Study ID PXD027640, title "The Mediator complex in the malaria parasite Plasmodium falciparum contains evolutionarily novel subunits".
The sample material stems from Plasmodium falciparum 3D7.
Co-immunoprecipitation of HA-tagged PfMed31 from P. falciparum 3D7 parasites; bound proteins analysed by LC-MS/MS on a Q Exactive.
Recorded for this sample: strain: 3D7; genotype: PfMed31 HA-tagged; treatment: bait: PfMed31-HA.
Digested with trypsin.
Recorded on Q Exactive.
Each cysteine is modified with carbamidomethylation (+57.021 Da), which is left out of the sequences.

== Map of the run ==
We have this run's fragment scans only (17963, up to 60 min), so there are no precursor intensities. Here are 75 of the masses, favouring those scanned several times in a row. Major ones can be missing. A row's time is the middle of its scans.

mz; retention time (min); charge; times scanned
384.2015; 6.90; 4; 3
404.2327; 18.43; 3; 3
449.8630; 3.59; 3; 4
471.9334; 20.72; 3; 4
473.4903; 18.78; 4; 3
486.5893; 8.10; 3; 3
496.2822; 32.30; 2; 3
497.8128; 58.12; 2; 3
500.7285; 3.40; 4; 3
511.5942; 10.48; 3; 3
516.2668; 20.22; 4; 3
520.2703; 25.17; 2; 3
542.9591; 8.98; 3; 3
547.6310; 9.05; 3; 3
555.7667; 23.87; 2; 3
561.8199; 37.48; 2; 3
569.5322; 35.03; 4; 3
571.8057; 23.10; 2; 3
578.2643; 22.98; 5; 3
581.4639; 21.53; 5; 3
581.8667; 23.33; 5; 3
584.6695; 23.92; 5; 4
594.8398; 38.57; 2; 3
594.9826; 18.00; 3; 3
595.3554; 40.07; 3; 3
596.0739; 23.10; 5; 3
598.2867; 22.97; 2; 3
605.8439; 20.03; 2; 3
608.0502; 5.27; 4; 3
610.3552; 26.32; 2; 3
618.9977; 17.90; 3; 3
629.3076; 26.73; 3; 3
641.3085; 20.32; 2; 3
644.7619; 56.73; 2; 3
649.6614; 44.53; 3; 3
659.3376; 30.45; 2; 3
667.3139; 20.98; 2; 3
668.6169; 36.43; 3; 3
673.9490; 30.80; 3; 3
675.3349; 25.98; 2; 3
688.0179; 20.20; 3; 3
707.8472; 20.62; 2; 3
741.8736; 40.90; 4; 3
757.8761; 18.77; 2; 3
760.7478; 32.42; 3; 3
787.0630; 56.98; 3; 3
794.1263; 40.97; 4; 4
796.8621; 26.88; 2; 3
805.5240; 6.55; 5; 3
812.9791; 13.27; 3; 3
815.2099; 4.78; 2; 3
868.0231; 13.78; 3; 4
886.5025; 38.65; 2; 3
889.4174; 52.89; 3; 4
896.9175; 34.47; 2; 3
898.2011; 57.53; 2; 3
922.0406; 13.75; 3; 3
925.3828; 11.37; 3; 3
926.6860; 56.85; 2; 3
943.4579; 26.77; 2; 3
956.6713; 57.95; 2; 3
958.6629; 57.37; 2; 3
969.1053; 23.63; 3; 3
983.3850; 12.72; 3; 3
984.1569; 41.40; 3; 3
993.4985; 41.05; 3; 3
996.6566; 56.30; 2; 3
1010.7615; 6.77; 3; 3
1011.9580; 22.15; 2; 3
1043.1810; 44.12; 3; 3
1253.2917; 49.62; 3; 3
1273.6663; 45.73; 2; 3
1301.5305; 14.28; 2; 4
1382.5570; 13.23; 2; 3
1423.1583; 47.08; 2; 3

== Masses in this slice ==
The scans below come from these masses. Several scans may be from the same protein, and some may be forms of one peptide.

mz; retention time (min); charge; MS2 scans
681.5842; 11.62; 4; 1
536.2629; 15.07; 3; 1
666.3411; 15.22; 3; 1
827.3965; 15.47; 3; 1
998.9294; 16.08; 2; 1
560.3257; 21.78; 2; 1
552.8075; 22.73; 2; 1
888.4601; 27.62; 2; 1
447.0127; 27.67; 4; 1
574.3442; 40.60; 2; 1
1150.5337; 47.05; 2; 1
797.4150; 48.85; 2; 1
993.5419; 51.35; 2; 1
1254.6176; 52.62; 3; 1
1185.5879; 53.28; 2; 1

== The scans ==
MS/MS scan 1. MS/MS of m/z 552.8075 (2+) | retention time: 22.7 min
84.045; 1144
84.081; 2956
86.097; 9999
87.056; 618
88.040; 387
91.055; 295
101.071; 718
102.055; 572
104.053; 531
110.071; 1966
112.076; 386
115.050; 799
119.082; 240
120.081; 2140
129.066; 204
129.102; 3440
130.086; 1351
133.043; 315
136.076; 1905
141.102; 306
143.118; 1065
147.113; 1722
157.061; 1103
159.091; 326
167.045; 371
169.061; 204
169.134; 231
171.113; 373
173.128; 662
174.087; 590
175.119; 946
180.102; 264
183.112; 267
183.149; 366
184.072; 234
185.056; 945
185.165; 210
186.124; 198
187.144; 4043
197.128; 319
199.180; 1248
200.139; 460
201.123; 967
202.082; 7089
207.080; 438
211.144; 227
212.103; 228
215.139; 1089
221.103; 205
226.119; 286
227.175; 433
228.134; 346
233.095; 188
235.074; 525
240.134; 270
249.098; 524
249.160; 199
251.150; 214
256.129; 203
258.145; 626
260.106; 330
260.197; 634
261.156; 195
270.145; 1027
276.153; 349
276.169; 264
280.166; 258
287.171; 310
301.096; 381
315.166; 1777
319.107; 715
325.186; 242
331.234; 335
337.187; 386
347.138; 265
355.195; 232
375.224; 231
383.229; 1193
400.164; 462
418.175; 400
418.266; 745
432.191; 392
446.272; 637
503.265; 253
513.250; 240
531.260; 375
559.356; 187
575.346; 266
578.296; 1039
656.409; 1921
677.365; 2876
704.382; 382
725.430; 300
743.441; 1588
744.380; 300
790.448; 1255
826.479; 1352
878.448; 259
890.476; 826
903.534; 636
Candidate: SNLIVCSALK
Assignment confidence: 99%
From: Uncharacterized protein (PF3D7_0108300, Q8I259)
Fragment ions: 84.081 = imm(K-NH3) | 86.097 = imm(L/I) | 87.056 = imm(N) | 129.102 = y1-H2O | 130.086 = y1-NH3 | 133.043 = imm(C(cam)) | 147.113 = y1 | 174.087 = a2 | 184.072 = b2-H2O | 185.056 = b2-NH3 | 202.082 = b2 | 260.197 = y2 | 287.171 = a3 | 301.096 = int(CSA-H2O) | 315.166 = b3 | 319.107 = int(CSA) | 331.234 = y3 | 347.138 = int(VCS) | 418.175 = int(VCSA) | 418.266 = y4 | 432.191 = int(CSAL) | 578.296 = y5 | 677.365 = y6 | 790.448 = y7 | 903.534 = y8

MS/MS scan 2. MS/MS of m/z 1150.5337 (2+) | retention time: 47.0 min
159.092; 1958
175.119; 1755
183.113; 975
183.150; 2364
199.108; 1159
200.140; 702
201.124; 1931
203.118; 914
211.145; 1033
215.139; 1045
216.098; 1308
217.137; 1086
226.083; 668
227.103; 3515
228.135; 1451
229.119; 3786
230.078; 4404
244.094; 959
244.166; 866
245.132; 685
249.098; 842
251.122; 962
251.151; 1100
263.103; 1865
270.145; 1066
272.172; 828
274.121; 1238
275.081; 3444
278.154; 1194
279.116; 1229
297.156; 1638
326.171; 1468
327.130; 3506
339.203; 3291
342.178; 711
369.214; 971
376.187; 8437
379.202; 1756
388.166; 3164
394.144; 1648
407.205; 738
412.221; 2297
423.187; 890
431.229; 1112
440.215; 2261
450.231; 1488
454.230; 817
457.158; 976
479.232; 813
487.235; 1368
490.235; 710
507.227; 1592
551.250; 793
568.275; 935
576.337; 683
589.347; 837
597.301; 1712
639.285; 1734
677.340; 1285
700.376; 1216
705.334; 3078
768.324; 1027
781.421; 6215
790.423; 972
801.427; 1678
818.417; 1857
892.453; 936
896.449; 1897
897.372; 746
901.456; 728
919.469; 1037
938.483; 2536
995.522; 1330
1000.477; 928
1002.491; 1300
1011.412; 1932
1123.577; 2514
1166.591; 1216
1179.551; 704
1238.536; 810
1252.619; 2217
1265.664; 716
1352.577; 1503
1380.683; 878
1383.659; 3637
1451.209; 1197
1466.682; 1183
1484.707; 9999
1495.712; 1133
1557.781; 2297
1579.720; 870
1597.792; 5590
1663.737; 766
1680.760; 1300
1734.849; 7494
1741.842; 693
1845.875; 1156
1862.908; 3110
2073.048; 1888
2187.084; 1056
Candidate: LDFMITNLNNINEEMETMK
Assignment confidence: 99%
From: Uncharacterized protein (PF3D7_0108300, Q8I259)
Fragment ions: 201.124 = a2 | 229.119 = b2 | 278.154 = y2 | 376.187 = b3 | 379.202 = y3 | 479.232 = a4 | 490.235 = y4-H2O | 507.227 = b4 | 639.285 = y5 | 768.324 = y6 | 897.372 = y7 | 1011.412 = y8 | 1238.536 = y10 | 1352.577 = y11 | 1579.720 = y13 | 1663.737 = y14-NH3 | 1680.760 = y14

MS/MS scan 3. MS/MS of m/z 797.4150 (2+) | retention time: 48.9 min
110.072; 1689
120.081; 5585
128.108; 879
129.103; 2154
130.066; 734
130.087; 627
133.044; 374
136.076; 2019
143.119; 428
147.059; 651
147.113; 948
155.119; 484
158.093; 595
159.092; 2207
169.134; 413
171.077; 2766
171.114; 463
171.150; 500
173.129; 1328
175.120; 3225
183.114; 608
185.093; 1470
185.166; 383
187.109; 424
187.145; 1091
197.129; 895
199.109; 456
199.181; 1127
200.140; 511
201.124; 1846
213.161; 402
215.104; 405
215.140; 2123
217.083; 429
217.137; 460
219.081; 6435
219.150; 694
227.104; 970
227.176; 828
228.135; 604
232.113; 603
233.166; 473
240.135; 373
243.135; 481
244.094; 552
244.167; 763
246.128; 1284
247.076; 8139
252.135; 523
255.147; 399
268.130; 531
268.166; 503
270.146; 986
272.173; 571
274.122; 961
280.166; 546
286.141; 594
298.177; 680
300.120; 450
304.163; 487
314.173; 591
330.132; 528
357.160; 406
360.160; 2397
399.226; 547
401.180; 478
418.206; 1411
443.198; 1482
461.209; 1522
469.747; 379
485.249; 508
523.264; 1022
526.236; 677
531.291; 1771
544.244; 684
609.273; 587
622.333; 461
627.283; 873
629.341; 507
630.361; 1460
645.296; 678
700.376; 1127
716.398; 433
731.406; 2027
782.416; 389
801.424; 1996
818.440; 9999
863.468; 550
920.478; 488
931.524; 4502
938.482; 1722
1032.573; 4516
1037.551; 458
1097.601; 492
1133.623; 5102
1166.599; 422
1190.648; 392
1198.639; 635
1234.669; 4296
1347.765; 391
Candidate: DMLTTTISTVLNER
Assignment confidence: 99%
From: PHAX domain-containing protein, putative (PF3D7_1021900, Q8IJI4)
Fragment ions: 158.093 = y1-NH3 | 173.129 = int(IS-CO) | 175.120 = y1 | 183.114 = int(IS-H2O) | 185.166 = int(VL-CO) | 187.145 = int(LT-CO) | 197.129 = int(LT-H2O) | 200.140 = int(LN-CO) | 201.124 = int(IS) | 213.161 = int(VL) | 215.140 = int(LT) | 219.081 = a2 | 228.135 = int(LN) | 244.094 = int(NE) | 247.076 = b2 | 304.163 = y2 | 360.160 = b3 | 401.180 = y3-NH3 | 418.206 = y3 | 443.198 = b4-H2O | 461.209 = b4 | 531.291 = y4 | 544.244 = b5-H2O | 630.361 = y5 | 645.296 = b6-H2O | 731.406 = y6 | 818.440 = y7 | 931.524 = y8 | 1032.573 = y9 | 1133.623 = y10 | 1234.669 = y11 | 1347.765 = y12

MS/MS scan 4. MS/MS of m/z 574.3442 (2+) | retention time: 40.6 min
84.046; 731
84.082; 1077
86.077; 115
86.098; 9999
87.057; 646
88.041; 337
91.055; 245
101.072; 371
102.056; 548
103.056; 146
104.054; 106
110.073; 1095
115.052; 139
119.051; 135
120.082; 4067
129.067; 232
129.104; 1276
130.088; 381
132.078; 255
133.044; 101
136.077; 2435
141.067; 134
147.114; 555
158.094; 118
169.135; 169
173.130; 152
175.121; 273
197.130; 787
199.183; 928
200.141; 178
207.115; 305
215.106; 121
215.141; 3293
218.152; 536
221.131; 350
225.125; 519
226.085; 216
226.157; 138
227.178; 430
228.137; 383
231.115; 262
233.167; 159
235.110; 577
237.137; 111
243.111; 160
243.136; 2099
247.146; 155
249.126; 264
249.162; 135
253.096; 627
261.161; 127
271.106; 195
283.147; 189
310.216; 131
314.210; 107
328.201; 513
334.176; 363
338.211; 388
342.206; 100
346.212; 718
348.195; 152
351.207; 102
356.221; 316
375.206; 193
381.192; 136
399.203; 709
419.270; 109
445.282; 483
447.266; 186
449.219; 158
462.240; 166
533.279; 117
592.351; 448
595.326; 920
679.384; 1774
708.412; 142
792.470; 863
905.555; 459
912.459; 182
Candidate: ELLLSFVQAK
Assignment confidence: 90%
From: Uncharacterized protein (PF3D7_0108300, Q8I259)
Fragment ions: 84.046 = imm(E-H2O) | 84.082 = imm(K-NH3) | 86.098 = imm(L/I) | 101.072 = imm(Q) | 102.056 = a1 | 120.082 = imm(F) | 129.104 = y1-H2O | 130.088 = y1-NH3 | 147.114 = y1 | 199.183 = int(LL-CO) | 200.141 = y2-H2O | 207.115 = int(SF-CO) | 215.141 = a2 | 218.152 = y2 | 225.125 = b2-H2O | 227.178 = int(LL) | 228.137 = int(VQ) | 235.110 = int(SF) | 243.136 = b2 | 247.146 = int(FV) | 314.210 = int(LLS) | 328.201 = y3-H2O | 338.211 = b3-H2O | 346.212 = y3 | 348.195 = int(LSF) | 356.221 = b3 | 375.206 = int(FVQ) | 445.282 = y4 | 447.266 = int(LSFV) | 462.240 = int(SFVQ) | 592.351 = y5 | 679.384 = y6 | 792.470 = y7 | 905.555 = y8

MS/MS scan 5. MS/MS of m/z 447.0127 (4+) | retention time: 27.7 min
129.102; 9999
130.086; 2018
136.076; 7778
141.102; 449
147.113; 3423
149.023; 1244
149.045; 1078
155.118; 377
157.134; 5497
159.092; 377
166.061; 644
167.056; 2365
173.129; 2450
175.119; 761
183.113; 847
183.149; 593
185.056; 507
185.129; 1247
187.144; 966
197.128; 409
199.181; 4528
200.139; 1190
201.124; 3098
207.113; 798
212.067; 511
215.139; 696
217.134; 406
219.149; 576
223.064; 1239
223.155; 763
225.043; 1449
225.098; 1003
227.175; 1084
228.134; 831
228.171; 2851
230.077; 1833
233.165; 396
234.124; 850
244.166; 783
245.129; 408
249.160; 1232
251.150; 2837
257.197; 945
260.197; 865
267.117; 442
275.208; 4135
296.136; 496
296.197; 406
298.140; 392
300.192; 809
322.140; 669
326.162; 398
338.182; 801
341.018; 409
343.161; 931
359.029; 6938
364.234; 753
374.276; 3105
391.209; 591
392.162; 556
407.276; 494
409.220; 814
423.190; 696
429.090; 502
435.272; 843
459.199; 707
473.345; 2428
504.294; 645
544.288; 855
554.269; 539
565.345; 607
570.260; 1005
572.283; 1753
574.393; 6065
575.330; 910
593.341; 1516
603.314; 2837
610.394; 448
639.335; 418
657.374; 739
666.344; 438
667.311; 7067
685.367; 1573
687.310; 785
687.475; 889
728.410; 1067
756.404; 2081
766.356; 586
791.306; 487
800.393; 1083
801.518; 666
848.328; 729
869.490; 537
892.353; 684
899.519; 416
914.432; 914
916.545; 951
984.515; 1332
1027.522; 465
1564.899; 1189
Candidate: ALLHSAYLDNITVVKK
Assignment confidence: 99%
From: PHAX domain-containing protein, putative (PF3D7_1021900, Q8IJI4)
Fragment ions: 129.102 = y1-H2O | 130.086 = y1-NH3 | 136.076 = imm(Y) | 147.113 = y1 | 157.134 = a2 | 185.129 = b2 | 257.197 = y2-H2O | 275.208 = y2 | 296.136 = int(HSA) | 300.192 = int(TVV) | 322.140 = int(SAY) | 338.182 = int(LHS) | 343.161 = int(LDN) | 364.234 = int(LLH) | 374.276 = y3 | 407.276 = a4 | 409.220 = int(LHSA) | 435.272 = b4 | 459.199 = int(HSAY) | 473.345 = y4 | 504.294 = b5-H2O | 565.345 = a6 | 574.393 = y5 | 575.330 = b6-H2O | 593.341 = b6 | 687.475 = y6 | 728.410 = a7 | 756.404 = b7 | 801.518 = y7 | 869.490 = b8 | 899.519 = y8-NH3 | 916.545 = y8 | 984.515 = b9

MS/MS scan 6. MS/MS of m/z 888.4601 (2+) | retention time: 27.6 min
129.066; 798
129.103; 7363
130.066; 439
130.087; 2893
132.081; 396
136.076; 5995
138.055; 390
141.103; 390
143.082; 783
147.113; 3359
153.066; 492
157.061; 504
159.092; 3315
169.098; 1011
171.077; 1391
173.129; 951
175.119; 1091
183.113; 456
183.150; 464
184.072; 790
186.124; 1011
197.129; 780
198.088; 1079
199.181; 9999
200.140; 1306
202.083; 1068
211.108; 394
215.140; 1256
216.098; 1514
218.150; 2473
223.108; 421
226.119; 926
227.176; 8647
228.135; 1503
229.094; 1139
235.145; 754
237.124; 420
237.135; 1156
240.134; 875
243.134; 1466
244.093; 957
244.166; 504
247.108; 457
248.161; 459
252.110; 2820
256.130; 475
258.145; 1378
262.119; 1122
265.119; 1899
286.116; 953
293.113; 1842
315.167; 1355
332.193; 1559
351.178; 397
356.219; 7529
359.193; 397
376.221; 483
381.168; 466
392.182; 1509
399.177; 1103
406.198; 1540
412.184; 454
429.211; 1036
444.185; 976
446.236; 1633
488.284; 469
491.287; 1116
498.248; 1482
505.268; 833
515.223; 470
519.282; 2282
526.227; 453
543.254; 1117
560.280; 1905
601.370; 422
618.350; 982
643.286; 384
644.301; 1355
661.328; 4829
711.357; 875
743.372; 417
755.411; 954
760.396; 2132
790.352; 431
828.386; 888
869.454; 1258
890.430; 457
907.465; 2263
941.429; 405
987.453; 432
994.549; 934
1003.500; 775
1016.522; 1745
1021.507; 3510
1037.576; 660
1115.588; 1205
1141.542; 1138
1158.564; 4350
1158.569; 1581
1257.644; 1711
Candidate: LIEYVHNFVTNNNAK
Assignment confidence: 99%
From: Pre-rRNA-processing protein TSR2, putative (PF3D7_0106400, Q8I278)
Fragment ions: 129.103 = y1-H2O | 130.087 = y1-NH3 | 136.076 = imm(Y) | 147.113 = y1 | 198.088 = int(TN-H2O) | 199.181 = a2 | 200.140 = y2-H2O | 215.140 = int(IE-CO) | 216.098 = int(TN) | 218.150 = y2 | 227.176 = b2 | 229.094 = int(NN) | 237.135 = int(VH) | 243.134 = int(IE) | 252.110 = int(HN) | 262.119 = int(NF) | 265.119 = int(EY-CO) | 293.113 = int(EY) | 315.167 = y3-NH3 | 332.193 = y3 | 351.178 = int(VHN) | 356.219 = b3 | 392.182 = int(EYV) | 399.177 = int(HNF) | 406.198 = int(IEY) | 429.211 = y4-NH3 | 444.185 = int(TNNN) | 446.236 = y4 | 491.287 = a4 | 498.248 = int(VHNF) | 505.268 = int(IEYV) | 519.282 = b4 | 543.254 = y5-NH3 | 560.280 = y5 | 618.350 = b5 | 644.301 = y6-NH3 | 661.328 = y6 | 743.372 = y7-NH3 | 755.411 = b6 | 760.396 = y7 | 869.454 = b7 | 890.430 = y8-NH3 | 907.465 = y8 | 1003.500 = y9-H2O | 1016.522 = b8 | 1021.507 = y9 | 1115.588 = b9 | 1141.542 = y10-NH3 | 1158.564 = y10 | 1257.644 = y11

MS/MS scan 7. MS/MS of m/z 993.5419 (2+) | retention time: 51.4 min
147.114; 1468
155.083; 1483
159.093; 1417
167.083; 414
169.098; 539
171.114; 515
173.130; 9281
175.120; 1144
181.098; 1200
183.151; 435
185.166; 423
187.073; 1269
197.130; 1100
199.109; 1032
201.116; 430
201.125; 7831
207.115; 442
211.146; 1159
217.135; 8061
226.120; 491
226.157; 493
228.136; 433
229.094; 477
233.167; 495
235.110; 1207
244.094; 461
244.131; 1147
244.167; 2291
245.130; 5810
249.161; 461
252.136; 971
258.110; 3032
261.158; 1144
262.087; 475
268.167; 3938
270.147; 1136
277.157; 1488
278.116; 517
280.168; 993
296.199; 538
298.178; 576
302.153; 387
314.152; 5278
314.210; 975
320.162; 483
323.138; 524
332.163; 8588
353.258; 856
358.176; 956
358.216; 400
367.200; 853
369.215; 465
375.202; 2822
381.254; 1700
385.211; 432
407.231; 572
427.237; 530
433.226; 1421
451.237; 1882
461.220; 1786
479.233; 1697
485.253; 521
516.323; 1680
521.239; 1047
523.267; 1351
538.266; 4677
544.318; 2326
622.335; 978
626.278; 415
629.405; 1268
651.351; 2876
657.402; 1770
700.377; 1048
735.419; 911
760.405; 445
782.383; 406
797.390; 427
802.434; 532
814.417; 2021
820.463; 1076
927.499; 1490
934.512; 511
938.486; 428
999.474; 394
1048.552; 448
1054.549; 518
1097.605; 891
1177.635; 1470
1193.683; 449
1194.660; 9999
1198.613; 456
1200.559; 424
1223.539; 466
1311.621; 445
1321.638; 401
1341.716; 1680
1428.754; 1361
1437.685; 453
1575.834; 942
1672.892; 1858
Candidate: SILPFSFPGLLYLYNNK
Assignment confidence: 99%
From: Uncharacterized protein (PF3D7_0108300, Q8I259)
Fragment ions: 147.114 = y1 | 173.130 = a2 | 201.125 = b2 | 244.131 = y2-NH3 | 261.158 = y2 | 268.167 = int(PGL) | 296.199 = b3-H2O | 302.153 = int(FPG) | 314.152 = int(PFS-H2O) | 314.210 = b3 | 332.163 = int(PFS) | 358.176 = y3-NH3 | 358.216 = int(LPF) | 375.202 = y3 | 381.254 = int(PGLL) | 479.233 = int(PFSF) | 521.239 = y4-NH3 | 538.266 = y4 | 544.318 = int(PGLLY) | 651.351 = y5 | 657.402 = int(PGLLYL) | 797.390 = y6-NH3 | 814.417 = y6 | 927.499 = y7 | 1097.605 = y9 | 1177.635 = y10-NH3 | 1194.660 = y10 | 1428.754 = y12 | 1575.834 = y13 | 1672.892 = y14

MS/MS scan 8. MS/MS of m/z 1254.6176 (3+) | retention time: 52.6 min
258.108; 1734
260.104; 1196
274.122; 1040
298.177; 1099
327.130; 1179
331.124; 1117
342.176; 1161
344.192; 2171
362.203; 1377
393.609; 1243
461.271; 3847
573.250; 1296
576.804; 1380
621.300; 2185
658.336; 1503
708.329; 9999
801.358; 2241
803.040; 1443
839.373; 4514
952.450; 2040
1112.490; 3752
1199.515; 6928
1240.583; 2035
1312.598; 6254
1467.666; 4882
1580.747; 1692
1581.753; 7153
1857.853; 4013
Candidate: IISNEEDPNNINNIIVISTDQILSCLMSCVQSK
Assignment confidence: 90%
From: Eukaryotic translation initiation factor 3 subunit D (PF3D7_1007900, Q8IJW4)
Fragment ions: 260.104 = int(CV) | 274.122 = int(CL) | 327.130 = int(DPN) | 331.124 = int(SNE) | 342.176 = int(NNI) | 344.192 = y3-H2O | 362.203 = y3 | 461.271 = y4 | 621.300 = y5 | 708.329 = y6 | 801.358 = b7 | 839.373 = y7 | 952.450 = y8 | 1112.490 = y9 | 1199.515 = y10 | 1312.598 = y11 | 1467.666 = b13 | 1580.747 = b14

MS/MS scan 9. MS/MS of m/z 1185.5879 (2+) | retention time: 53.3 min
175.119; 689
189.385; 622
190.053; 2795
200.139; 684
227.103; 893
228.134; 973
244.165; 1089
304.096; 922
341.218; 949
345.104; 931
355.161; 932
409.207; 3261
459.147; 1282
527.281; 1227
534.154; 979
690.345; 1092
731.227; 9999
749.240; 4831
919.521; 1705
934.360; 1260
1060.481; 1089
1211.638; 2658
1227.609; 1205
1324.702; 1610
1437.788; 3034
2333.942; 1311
Candidate: (ac)-M(ox)NDDNTLALLYEGINLIFDK
Assignment confidence: 90%
From: Pre-rRNA-processing protein TSR2, putative (PF3D7_0106400, Q8I278)
Fragment ions: 190.053 = b1 | 200.139 = int(IN-CO) | 228.134 = int(IN) | 304.096 = b2 | 341.218 = int(INL) | 345.104 = int(NDD) | 409.207 = y3 | 459.147 = int(NDDN) | 534.154 = b4 | 731.227 = b6-H2O | 749.240 = b6 | 919.521 = y8 | 1211.638 = y10 | 1324.702 = y11 | 1437.788 = y12

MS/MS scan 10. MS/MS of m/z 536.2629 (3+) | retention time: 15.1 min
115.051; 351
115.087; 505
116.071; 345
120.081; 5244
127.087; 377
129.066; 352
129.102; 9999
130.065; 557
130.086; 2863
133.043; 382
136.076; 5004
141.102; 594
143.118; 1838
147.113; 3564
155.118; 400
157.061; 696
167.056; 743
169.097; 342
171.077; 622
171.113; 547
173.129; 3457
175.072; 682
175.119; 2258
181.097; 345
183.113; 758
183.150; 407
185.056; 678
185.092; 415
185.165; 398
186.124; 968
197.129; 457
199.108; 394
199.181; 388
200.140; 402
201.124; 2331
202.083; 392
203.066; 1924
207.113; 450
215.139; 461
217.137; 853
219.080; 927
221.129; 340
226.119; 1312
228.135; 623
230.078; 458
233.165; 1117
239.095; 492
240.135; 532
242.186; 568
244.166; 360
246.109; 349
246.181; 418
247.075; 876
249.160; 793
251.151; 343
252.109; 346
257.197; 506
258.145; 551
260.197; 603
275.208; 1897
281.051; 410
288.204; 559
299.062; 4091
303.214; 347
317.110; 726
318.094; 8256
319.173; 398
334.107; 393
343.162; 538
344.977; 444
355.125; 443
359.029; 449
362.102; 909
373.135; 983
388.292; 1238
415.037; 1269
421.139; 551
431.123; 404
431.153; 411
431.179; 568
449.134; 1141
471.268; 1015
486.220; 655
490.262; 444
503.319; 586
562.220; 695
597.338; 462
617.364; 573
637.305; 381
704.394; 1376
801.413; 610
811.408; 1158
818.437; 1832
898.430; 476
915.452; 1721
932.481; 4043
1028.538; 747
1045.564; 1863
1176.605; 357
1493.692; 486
Candidate: ISDDMLNNSNDIKK
Assignment confidence: 99%
From: Uncharacterized protein (PF3D7_0108300, Q8I259)
Fragment ions: 129.102 = y1-H2O | 130.086 = y1-NH3 | 147.113 = y1 | 173.129 = a2 | 183.113 = b2-H2O | 201.124 = b2 | 257.197 = y2-H2O | 275.208 = y2 | 317.110 = int(SND) | 318.094 = int(SDD) | 343.162 = int(NDI) | 362.102 = int(DDM) | 388.292 = y3 | 431.153 = int(NSND) | 431.179 = b4 | 449.134 = int(SDDM) | 503.319 = y4 | 562.220 = b5 | 617.364 = y5 | 704.394 = y6 | 801.413 = y7-NH3 | 818.437 = y7 | 915.452 = y8-NH3 | 932.481 = y8 | 1028.538 = y9-NH3 | 1045.564 = y9 | 1176.605 = y10 | 1493.692 = y13

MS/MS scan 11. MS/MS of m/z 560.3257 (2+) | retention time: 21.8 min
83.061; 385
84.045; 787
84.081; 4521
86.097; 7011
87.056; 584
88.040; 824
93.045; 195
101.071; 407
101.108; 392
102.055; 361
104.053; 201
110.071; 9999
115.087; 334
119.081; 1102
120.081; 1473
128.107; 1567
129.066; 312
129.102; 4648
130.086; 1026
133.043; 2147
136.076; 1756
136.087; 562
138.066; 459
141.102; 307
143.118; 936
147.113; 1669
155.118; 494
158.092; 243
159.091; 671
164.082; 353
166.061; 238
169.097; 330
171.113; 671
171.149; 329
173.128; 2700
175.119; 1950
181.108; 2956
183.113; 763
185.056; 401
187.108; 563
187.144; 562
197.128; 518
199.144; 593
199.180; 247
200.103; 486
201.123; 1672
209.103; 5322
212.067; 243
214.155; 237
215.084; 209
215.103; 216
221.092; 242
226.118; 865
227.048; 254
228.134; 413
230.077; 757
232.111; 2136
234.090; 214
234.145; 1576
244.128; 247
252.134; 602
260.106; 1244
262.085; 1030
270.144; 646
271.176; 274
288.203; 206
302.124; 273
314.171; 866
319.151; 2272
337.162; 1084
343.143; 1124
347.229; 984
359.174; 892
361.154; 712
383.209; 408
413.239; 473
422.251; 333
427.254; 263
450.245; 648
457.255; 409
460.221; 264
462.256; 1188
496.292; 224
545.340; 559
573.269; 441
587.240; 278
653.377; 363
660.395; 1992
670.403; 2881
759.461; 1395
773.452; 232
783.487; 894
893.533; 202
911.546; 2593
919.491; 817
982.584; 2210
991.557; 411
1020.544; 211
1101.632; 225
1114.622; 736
Candidate: HAQIPVWIR
Assignment confidence: 99%
From: Uncharacterized protein (PF3D7_0108300, Q8I259)
Fragment ions: 84.045 = imm(Q-NH3) | 86.097 = imm(L/I) | 101.071 = imm(Q) | 110.071 = imm(H) | 158.092 = y1-NH3 | 159.091 = imm(W) | 175.119 = y1 | 181.108 = a2 | 209.103 = b2 | 271.176 = y2-NH3 | 288.203 = y2 | 319.151 = b3-H2O | 337.162 = b3 | 383.209 = int(PVW) | 422.251 = a4 | 450.245 = b4 | 457.255 = y3-NH3 | 496.292 = int(IPVW) | 653.377 = y5-NH3 | 670.403 = y5 | 783.487 = y6 | 911.546 = y7 | 982.584 = y8
Probable co-eluting peptide: VTCVVVDISK [z=2] - 147.113 = y1 | 201.123 = b2 | 234.145 = y2 | 347.229 = y3 | 361.154 = b3 | 460.221 = b4 | 462.256 = y4 | 660.395 = y6 | 759.461 = y7 | 919.491 = y8 | 1020.544 = y9

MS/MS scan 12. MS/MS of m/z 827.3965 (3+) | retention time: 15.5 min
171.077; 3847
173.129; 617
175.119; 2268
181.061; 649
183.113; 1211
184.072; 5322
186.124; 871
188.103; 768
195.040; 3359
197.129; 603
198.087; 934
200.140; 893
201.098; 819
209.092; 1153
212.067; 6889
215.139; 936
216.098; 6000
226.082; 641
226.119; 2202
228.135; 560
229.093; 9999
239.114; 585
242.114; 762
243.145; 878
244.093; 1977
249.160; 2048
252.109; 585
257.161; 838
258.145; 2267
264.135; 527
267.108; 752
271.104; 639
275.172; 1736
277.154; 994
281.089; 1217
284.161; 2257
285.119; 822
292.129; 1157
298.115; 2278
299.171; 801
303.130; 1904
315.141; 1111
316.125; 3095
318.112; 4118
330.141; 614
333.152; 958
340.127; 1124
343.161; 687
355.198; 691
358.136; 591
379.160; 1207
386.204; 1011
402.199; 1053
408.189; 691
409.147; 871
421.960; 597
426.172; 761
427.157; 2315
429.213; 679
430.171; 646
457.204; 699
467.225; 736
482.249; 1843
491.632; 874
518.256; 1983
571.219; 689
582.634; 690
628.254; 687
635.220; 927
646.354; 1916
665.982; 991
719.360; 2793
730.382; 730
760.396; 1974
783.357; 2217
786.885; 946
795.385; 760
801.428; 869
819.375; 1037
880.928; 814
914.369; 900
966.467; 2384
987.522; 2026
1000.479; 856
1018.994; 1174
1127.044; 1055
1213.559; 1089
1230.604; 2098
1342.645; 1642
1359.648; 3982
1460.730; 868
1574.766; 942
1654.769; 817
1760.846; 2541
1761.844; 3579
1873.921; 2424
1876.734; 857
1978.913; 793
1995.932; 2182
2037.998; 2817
Candidate: NNSQYISTNVENENLNKNEQK
Assignment confidence: 99%
From: PHAX domain-containing protein, putative (PF3D7_1021900, Q8IJI4)
Fragment ions: 201.098 = a2 | 212.067 = b2-NH3 | 229.093 = b2 | 257.161 = y2-H2O | 258.145 = y2-NH3 | 275.172 = y2 | 285.119 = int(STN-H2O) | 298.115 = b3-H2O | 303.130 = int(STN) | 316.125 = b3 | 330.141 = int(NSQ) | 340.127 = int(NEN-H2O) | 343.161 = int(NVE) | 358.136 = int(NEN) | 379.160 = int(SQY) | 386.204 = y3-H2O | 402.199 = int(STNV) | 426.172 = b4-H2O | 427.157 = b4-NH3 | 457.204 = int(NVEN) | 518.256 = y4 | 646.354 = y5 | 760.396 = y6 | 786.885 = y13 2+ | 880.928 = y15 2+ | 987.522 = y8 | 1018.994 = y17 2+ | 1230.604 = y10 | 1359.648 = y11 | 1760.846 = y15 | 1761.844 = y15 M+1 | 1873.921 = y16

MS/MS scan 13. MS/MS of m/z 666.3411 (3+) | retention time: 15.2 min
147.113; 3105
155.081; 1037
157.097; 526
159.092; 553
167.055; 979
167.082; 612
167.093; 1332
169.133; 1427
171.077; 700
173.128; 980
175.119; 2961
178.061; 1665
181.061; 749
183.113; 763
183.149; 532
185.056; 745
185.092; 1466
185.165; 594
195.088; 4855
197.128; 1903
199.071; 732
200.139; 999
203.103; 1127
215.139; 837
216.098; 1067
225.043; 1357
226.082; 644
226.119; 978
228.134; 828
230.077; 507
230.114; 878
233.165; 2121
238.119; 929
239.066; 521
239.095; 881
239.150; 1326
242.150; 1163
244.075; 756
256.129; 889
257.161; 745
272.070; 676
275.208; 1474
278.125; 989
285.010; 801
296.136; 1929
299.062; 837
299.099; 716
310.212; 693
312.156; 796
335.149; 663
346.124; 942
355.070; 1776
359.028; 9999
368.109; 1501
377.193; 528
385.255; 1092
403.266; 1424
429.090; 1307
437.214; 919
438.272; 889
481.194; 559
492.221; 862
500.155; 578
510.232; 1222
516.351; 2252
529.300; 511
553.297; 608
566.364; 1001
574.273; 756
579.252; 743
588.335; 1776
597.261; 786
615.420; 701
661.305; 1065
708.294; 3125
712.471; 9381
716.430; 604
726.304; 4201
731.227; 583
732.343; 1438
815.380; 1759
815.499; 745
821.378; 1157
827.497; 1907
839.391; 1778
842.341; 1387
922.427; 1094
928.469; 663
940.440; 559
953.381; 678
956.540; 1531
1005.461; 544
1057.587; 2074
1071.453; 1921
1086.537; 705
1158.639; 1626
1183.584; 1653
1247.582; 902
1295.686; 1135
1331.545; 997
Candidate: GHTVDSELTTEDPVIQKK
Assignment confidence: 99%
From: Uncharacterized protein (PF3D7_0108300, Q8I259)
Fragment ions: 147.113 = y1 | 167.093 = a2 | 195.088 = b2 | 275.208 = y2 | 278.125 = b3-H2O | 296.136 = b3 | 310.212 = int(PVI) | 312.156 = int(DPV) | 346.124 = int(TED) | 377.193 = b4-H2O | 385.255 = y3-H2O | 403.266 = y3 | 438.272 = int(PVIQ) | 492.221 = b5-H2O | 510.232 = b5 | 516.351 = y4 | 529.300 = y9 2+ | 566.364 = int(PVIQK) | 579.252 = b6-H2O | 597.261 = b6 | 615.420 = y5 | 708.294 = b7-H2O | 712.471 = y6 | 726.304 = b7 | 732.343 = b14-H2O 2+ | 821.378 = b8-H2O | 827.497 = y7 | 839.391 = b8 | 922.427 = b9-H2O | 940.440 = b9 | 956.540 = y8 | 1057.587 = y9 | 1158.639 = y10
Probable co-eluting peptide: QCDNCAPGTLM(ox)ASHFDR [z=3] - 175.119 = y1 | 437.214 = y3 | 574.273 = y4 | 661.305 = y5 | 1247.582 = y11

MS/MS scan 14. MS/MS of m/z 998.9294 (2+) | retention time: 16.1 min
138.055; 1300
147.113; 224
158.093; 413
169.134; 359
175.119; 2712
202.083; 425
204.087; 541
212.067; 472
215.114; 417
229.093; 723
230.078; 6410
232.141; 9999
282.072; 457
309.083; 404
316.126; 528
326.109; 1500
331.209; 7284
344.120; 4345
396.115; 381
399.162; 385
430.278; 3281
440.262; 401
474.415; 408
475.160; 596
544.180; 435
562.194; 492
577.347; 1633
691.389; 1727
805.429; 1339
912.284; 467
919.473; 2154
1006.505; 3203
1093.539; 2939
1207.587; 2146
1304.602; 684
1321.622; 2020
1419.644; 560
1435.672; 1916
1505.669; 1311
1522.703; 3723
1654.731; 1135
Candidate: NDNMSNNNSSNNNFVVGR
Assignment confidence: 99%
From: Uncharacterized protein (PF3D7_0108300, Q8I259)
Fragment ions: 158.093 = y1-NH3 | 175.119 = y1 | 202.083 = a2 | 212.067 = b2-H2O | 215.114 = y2-NH3 | 229.093 = int(NN) | 230.078 = b2 | 232.141 = y2 | 316.126 = a3 | 326.109 = b3-H2O | 331.209 = y3 | 344.120 = b3 | 430.278 = y4 | 475.160 = b4 | 544.180 = b5-H2O | 562.194 = b5 | 577.347 = y5 | 691.389 = y6 | 805.429 = y7 | 919.473 = y8 | 1006.505 = y9 | 1093.539 = y10 | 1207.587 = y11 | 1304.602 = y12-NH3 | 1321.622 = y12 | 1435.672 = y13 | 1505.669 = y14-NH3 | 1522.703 = y14

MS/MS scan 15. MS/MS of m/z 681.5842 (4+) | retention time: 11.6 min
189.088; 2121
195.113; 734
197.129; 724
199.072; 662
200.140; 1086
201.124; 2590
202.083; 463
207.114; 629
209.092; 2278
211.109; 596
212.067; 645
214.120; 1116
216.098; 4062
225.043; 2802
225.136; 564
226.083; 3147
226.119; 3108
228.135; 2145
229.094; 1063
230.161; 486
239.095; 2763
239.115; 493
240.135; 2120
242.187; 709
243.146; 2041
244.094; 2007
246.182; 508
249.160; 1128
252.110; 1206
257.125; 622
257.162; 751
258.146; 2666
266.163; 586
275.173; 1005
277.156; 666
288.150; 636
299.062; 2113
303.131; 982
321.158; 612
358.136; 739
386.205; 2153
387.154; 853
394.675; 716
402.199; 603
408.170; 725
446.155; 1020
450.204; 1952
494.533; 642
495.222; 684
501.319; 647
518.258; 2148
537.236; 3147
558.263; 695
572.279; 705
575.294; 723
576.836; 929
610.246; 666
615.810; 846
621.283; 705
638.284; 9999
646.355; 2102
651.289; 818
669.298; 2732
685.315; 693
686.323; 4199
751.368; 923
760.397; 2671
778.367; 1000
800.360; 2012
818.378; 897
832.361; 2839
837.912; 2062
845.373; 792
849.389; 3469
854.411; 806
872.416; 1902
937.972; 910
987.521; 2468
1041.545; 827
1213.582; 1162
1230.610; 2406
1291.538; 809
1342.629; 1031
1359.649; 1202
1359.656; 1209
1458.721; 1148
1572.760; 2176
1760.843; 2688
Candidate: NKNNSQYISTNVENENLNKNEQK via the M+1 peak
Assignment confidence: 95%
From: PHAX domain-containing protein, putative (PF3D7_1021900, Q8IJI4)
Fragment ions: 225.136 = b2-H2O | 226.119 = b2-NH3 | 243.146 = b2 | 257.162 = y2-H2O | 258.146 = y2-NH3 | 275.173 = y2 | 303.131 = int(STN) | 358.136 = int(NEN) | 386.205 = y3-H2O | 402.199 = int(STNV) | 518.258 = y4 | 558.263 = b5 | 615.810 = y10 2+ | 646.355 = y5 | 669.298 = b6-NH3 | 686.323 = b6 | 751.368 = y19 3+ | 760.397 = y6 | 778.367 = y13-NH3 2+ | 832.361 = b7-NH3 | 849.389 = b7 | 872.416 = y15-NH3 2+ | 987.521 = y8 | 1213.582 = y10-NH3 | 1230.610 = y10 | 1342.629 = y11-NH3 | 1359.649 = y11 | 1458.721 = y12 | 1572.760 = y13 | 1760.843 = y15

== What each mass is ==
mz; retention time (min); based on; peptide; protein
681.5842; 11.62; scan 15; NKNNSQYISTNVENENLNKNEQK via the M+1 peak; PHAX domain-containing protein, putative (Q8IJI4)
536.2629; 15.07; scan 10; ISDDMLNNSNDIKK; Uncharacterized protein (Q8I259)
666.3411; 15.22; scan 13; GHTVDSELTTEDPVIQKK; Uncharacterized protein (Q8I259)
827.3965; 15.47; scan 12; NNSQYISTNVENENLNKNEQK; PHAX domain-containing protein, putative (Q8IJI4)
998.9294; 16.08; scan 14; NDNMSNNNSSNNNFVVGR; Uncharacterized protein (Q8I259)
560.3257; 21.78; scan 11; HAQIPVWIR; Uncharacterized protein (Q8I259)
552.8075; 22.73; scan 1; SNLIVCSALK; Uncharacterized protein (Q8I259)
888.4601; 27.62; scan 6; LIEYVHNFVTNNNAK; Pre-rRNA-processing protein TSR2, putative (Q8I278)
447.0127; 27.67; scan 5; ALLHSAYLDNITVVKK; PHAX domain-containing protein, putative (Q8IJI4)
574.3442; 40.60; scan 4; ELLLSFVQAK; Uncharacterized protein (Q8I259)
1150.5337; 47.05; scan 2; LDFMITNLNNINEEMETMK; Uncharacterized protein (Q8I259)
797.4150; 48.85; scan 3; DMLTTTISTVLNER; PHAX domain-containing protein, putative (Q8IJI4)
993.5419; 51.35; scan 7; SILPFSFPGLLYLYNNK; Uncharacterized protein (Q8I259)
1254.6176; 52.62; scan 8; IISNEEDPNNINNIIVISTDQILSCLMSCVQSK; Eukaryotic translation initiation factor 3 subunit D (Q8IJW4)
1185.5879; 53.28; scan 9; (ac)-M(ox)NDDNTLALLYEGINLIFDK; Pre-rRNA-processing protein TSR2, putative (Q8I278)

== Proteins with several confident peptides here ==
- Scans 1, 2, 4, 7, 10, 11, 13 and 14: 8 peptides of Uncharacterized protein (PF3D7_0108300, Q8I259). These scans cover residues 136-145, 164-172, 200-209, 565-581, 937-950, 1212-1229, 1589-1607 and 1976-1993 of its 2221 residues.
- Scans 3, 5, 12 and 15: 4 peptides of PHAX domain-containing protein, putative (PF3D7_1021900, Q8IJI4). These scans cover residues 1066-1088, 1387-1402 and 1714-1727 of its 2290 residues.
- Scans 6 and 9: 2 peptides of Pre-rRNA-processing protein TSR2, putative (PF3D7_0106400, Q8I278). These scans cover residues 1-20 and 44-58 of its 156 residues.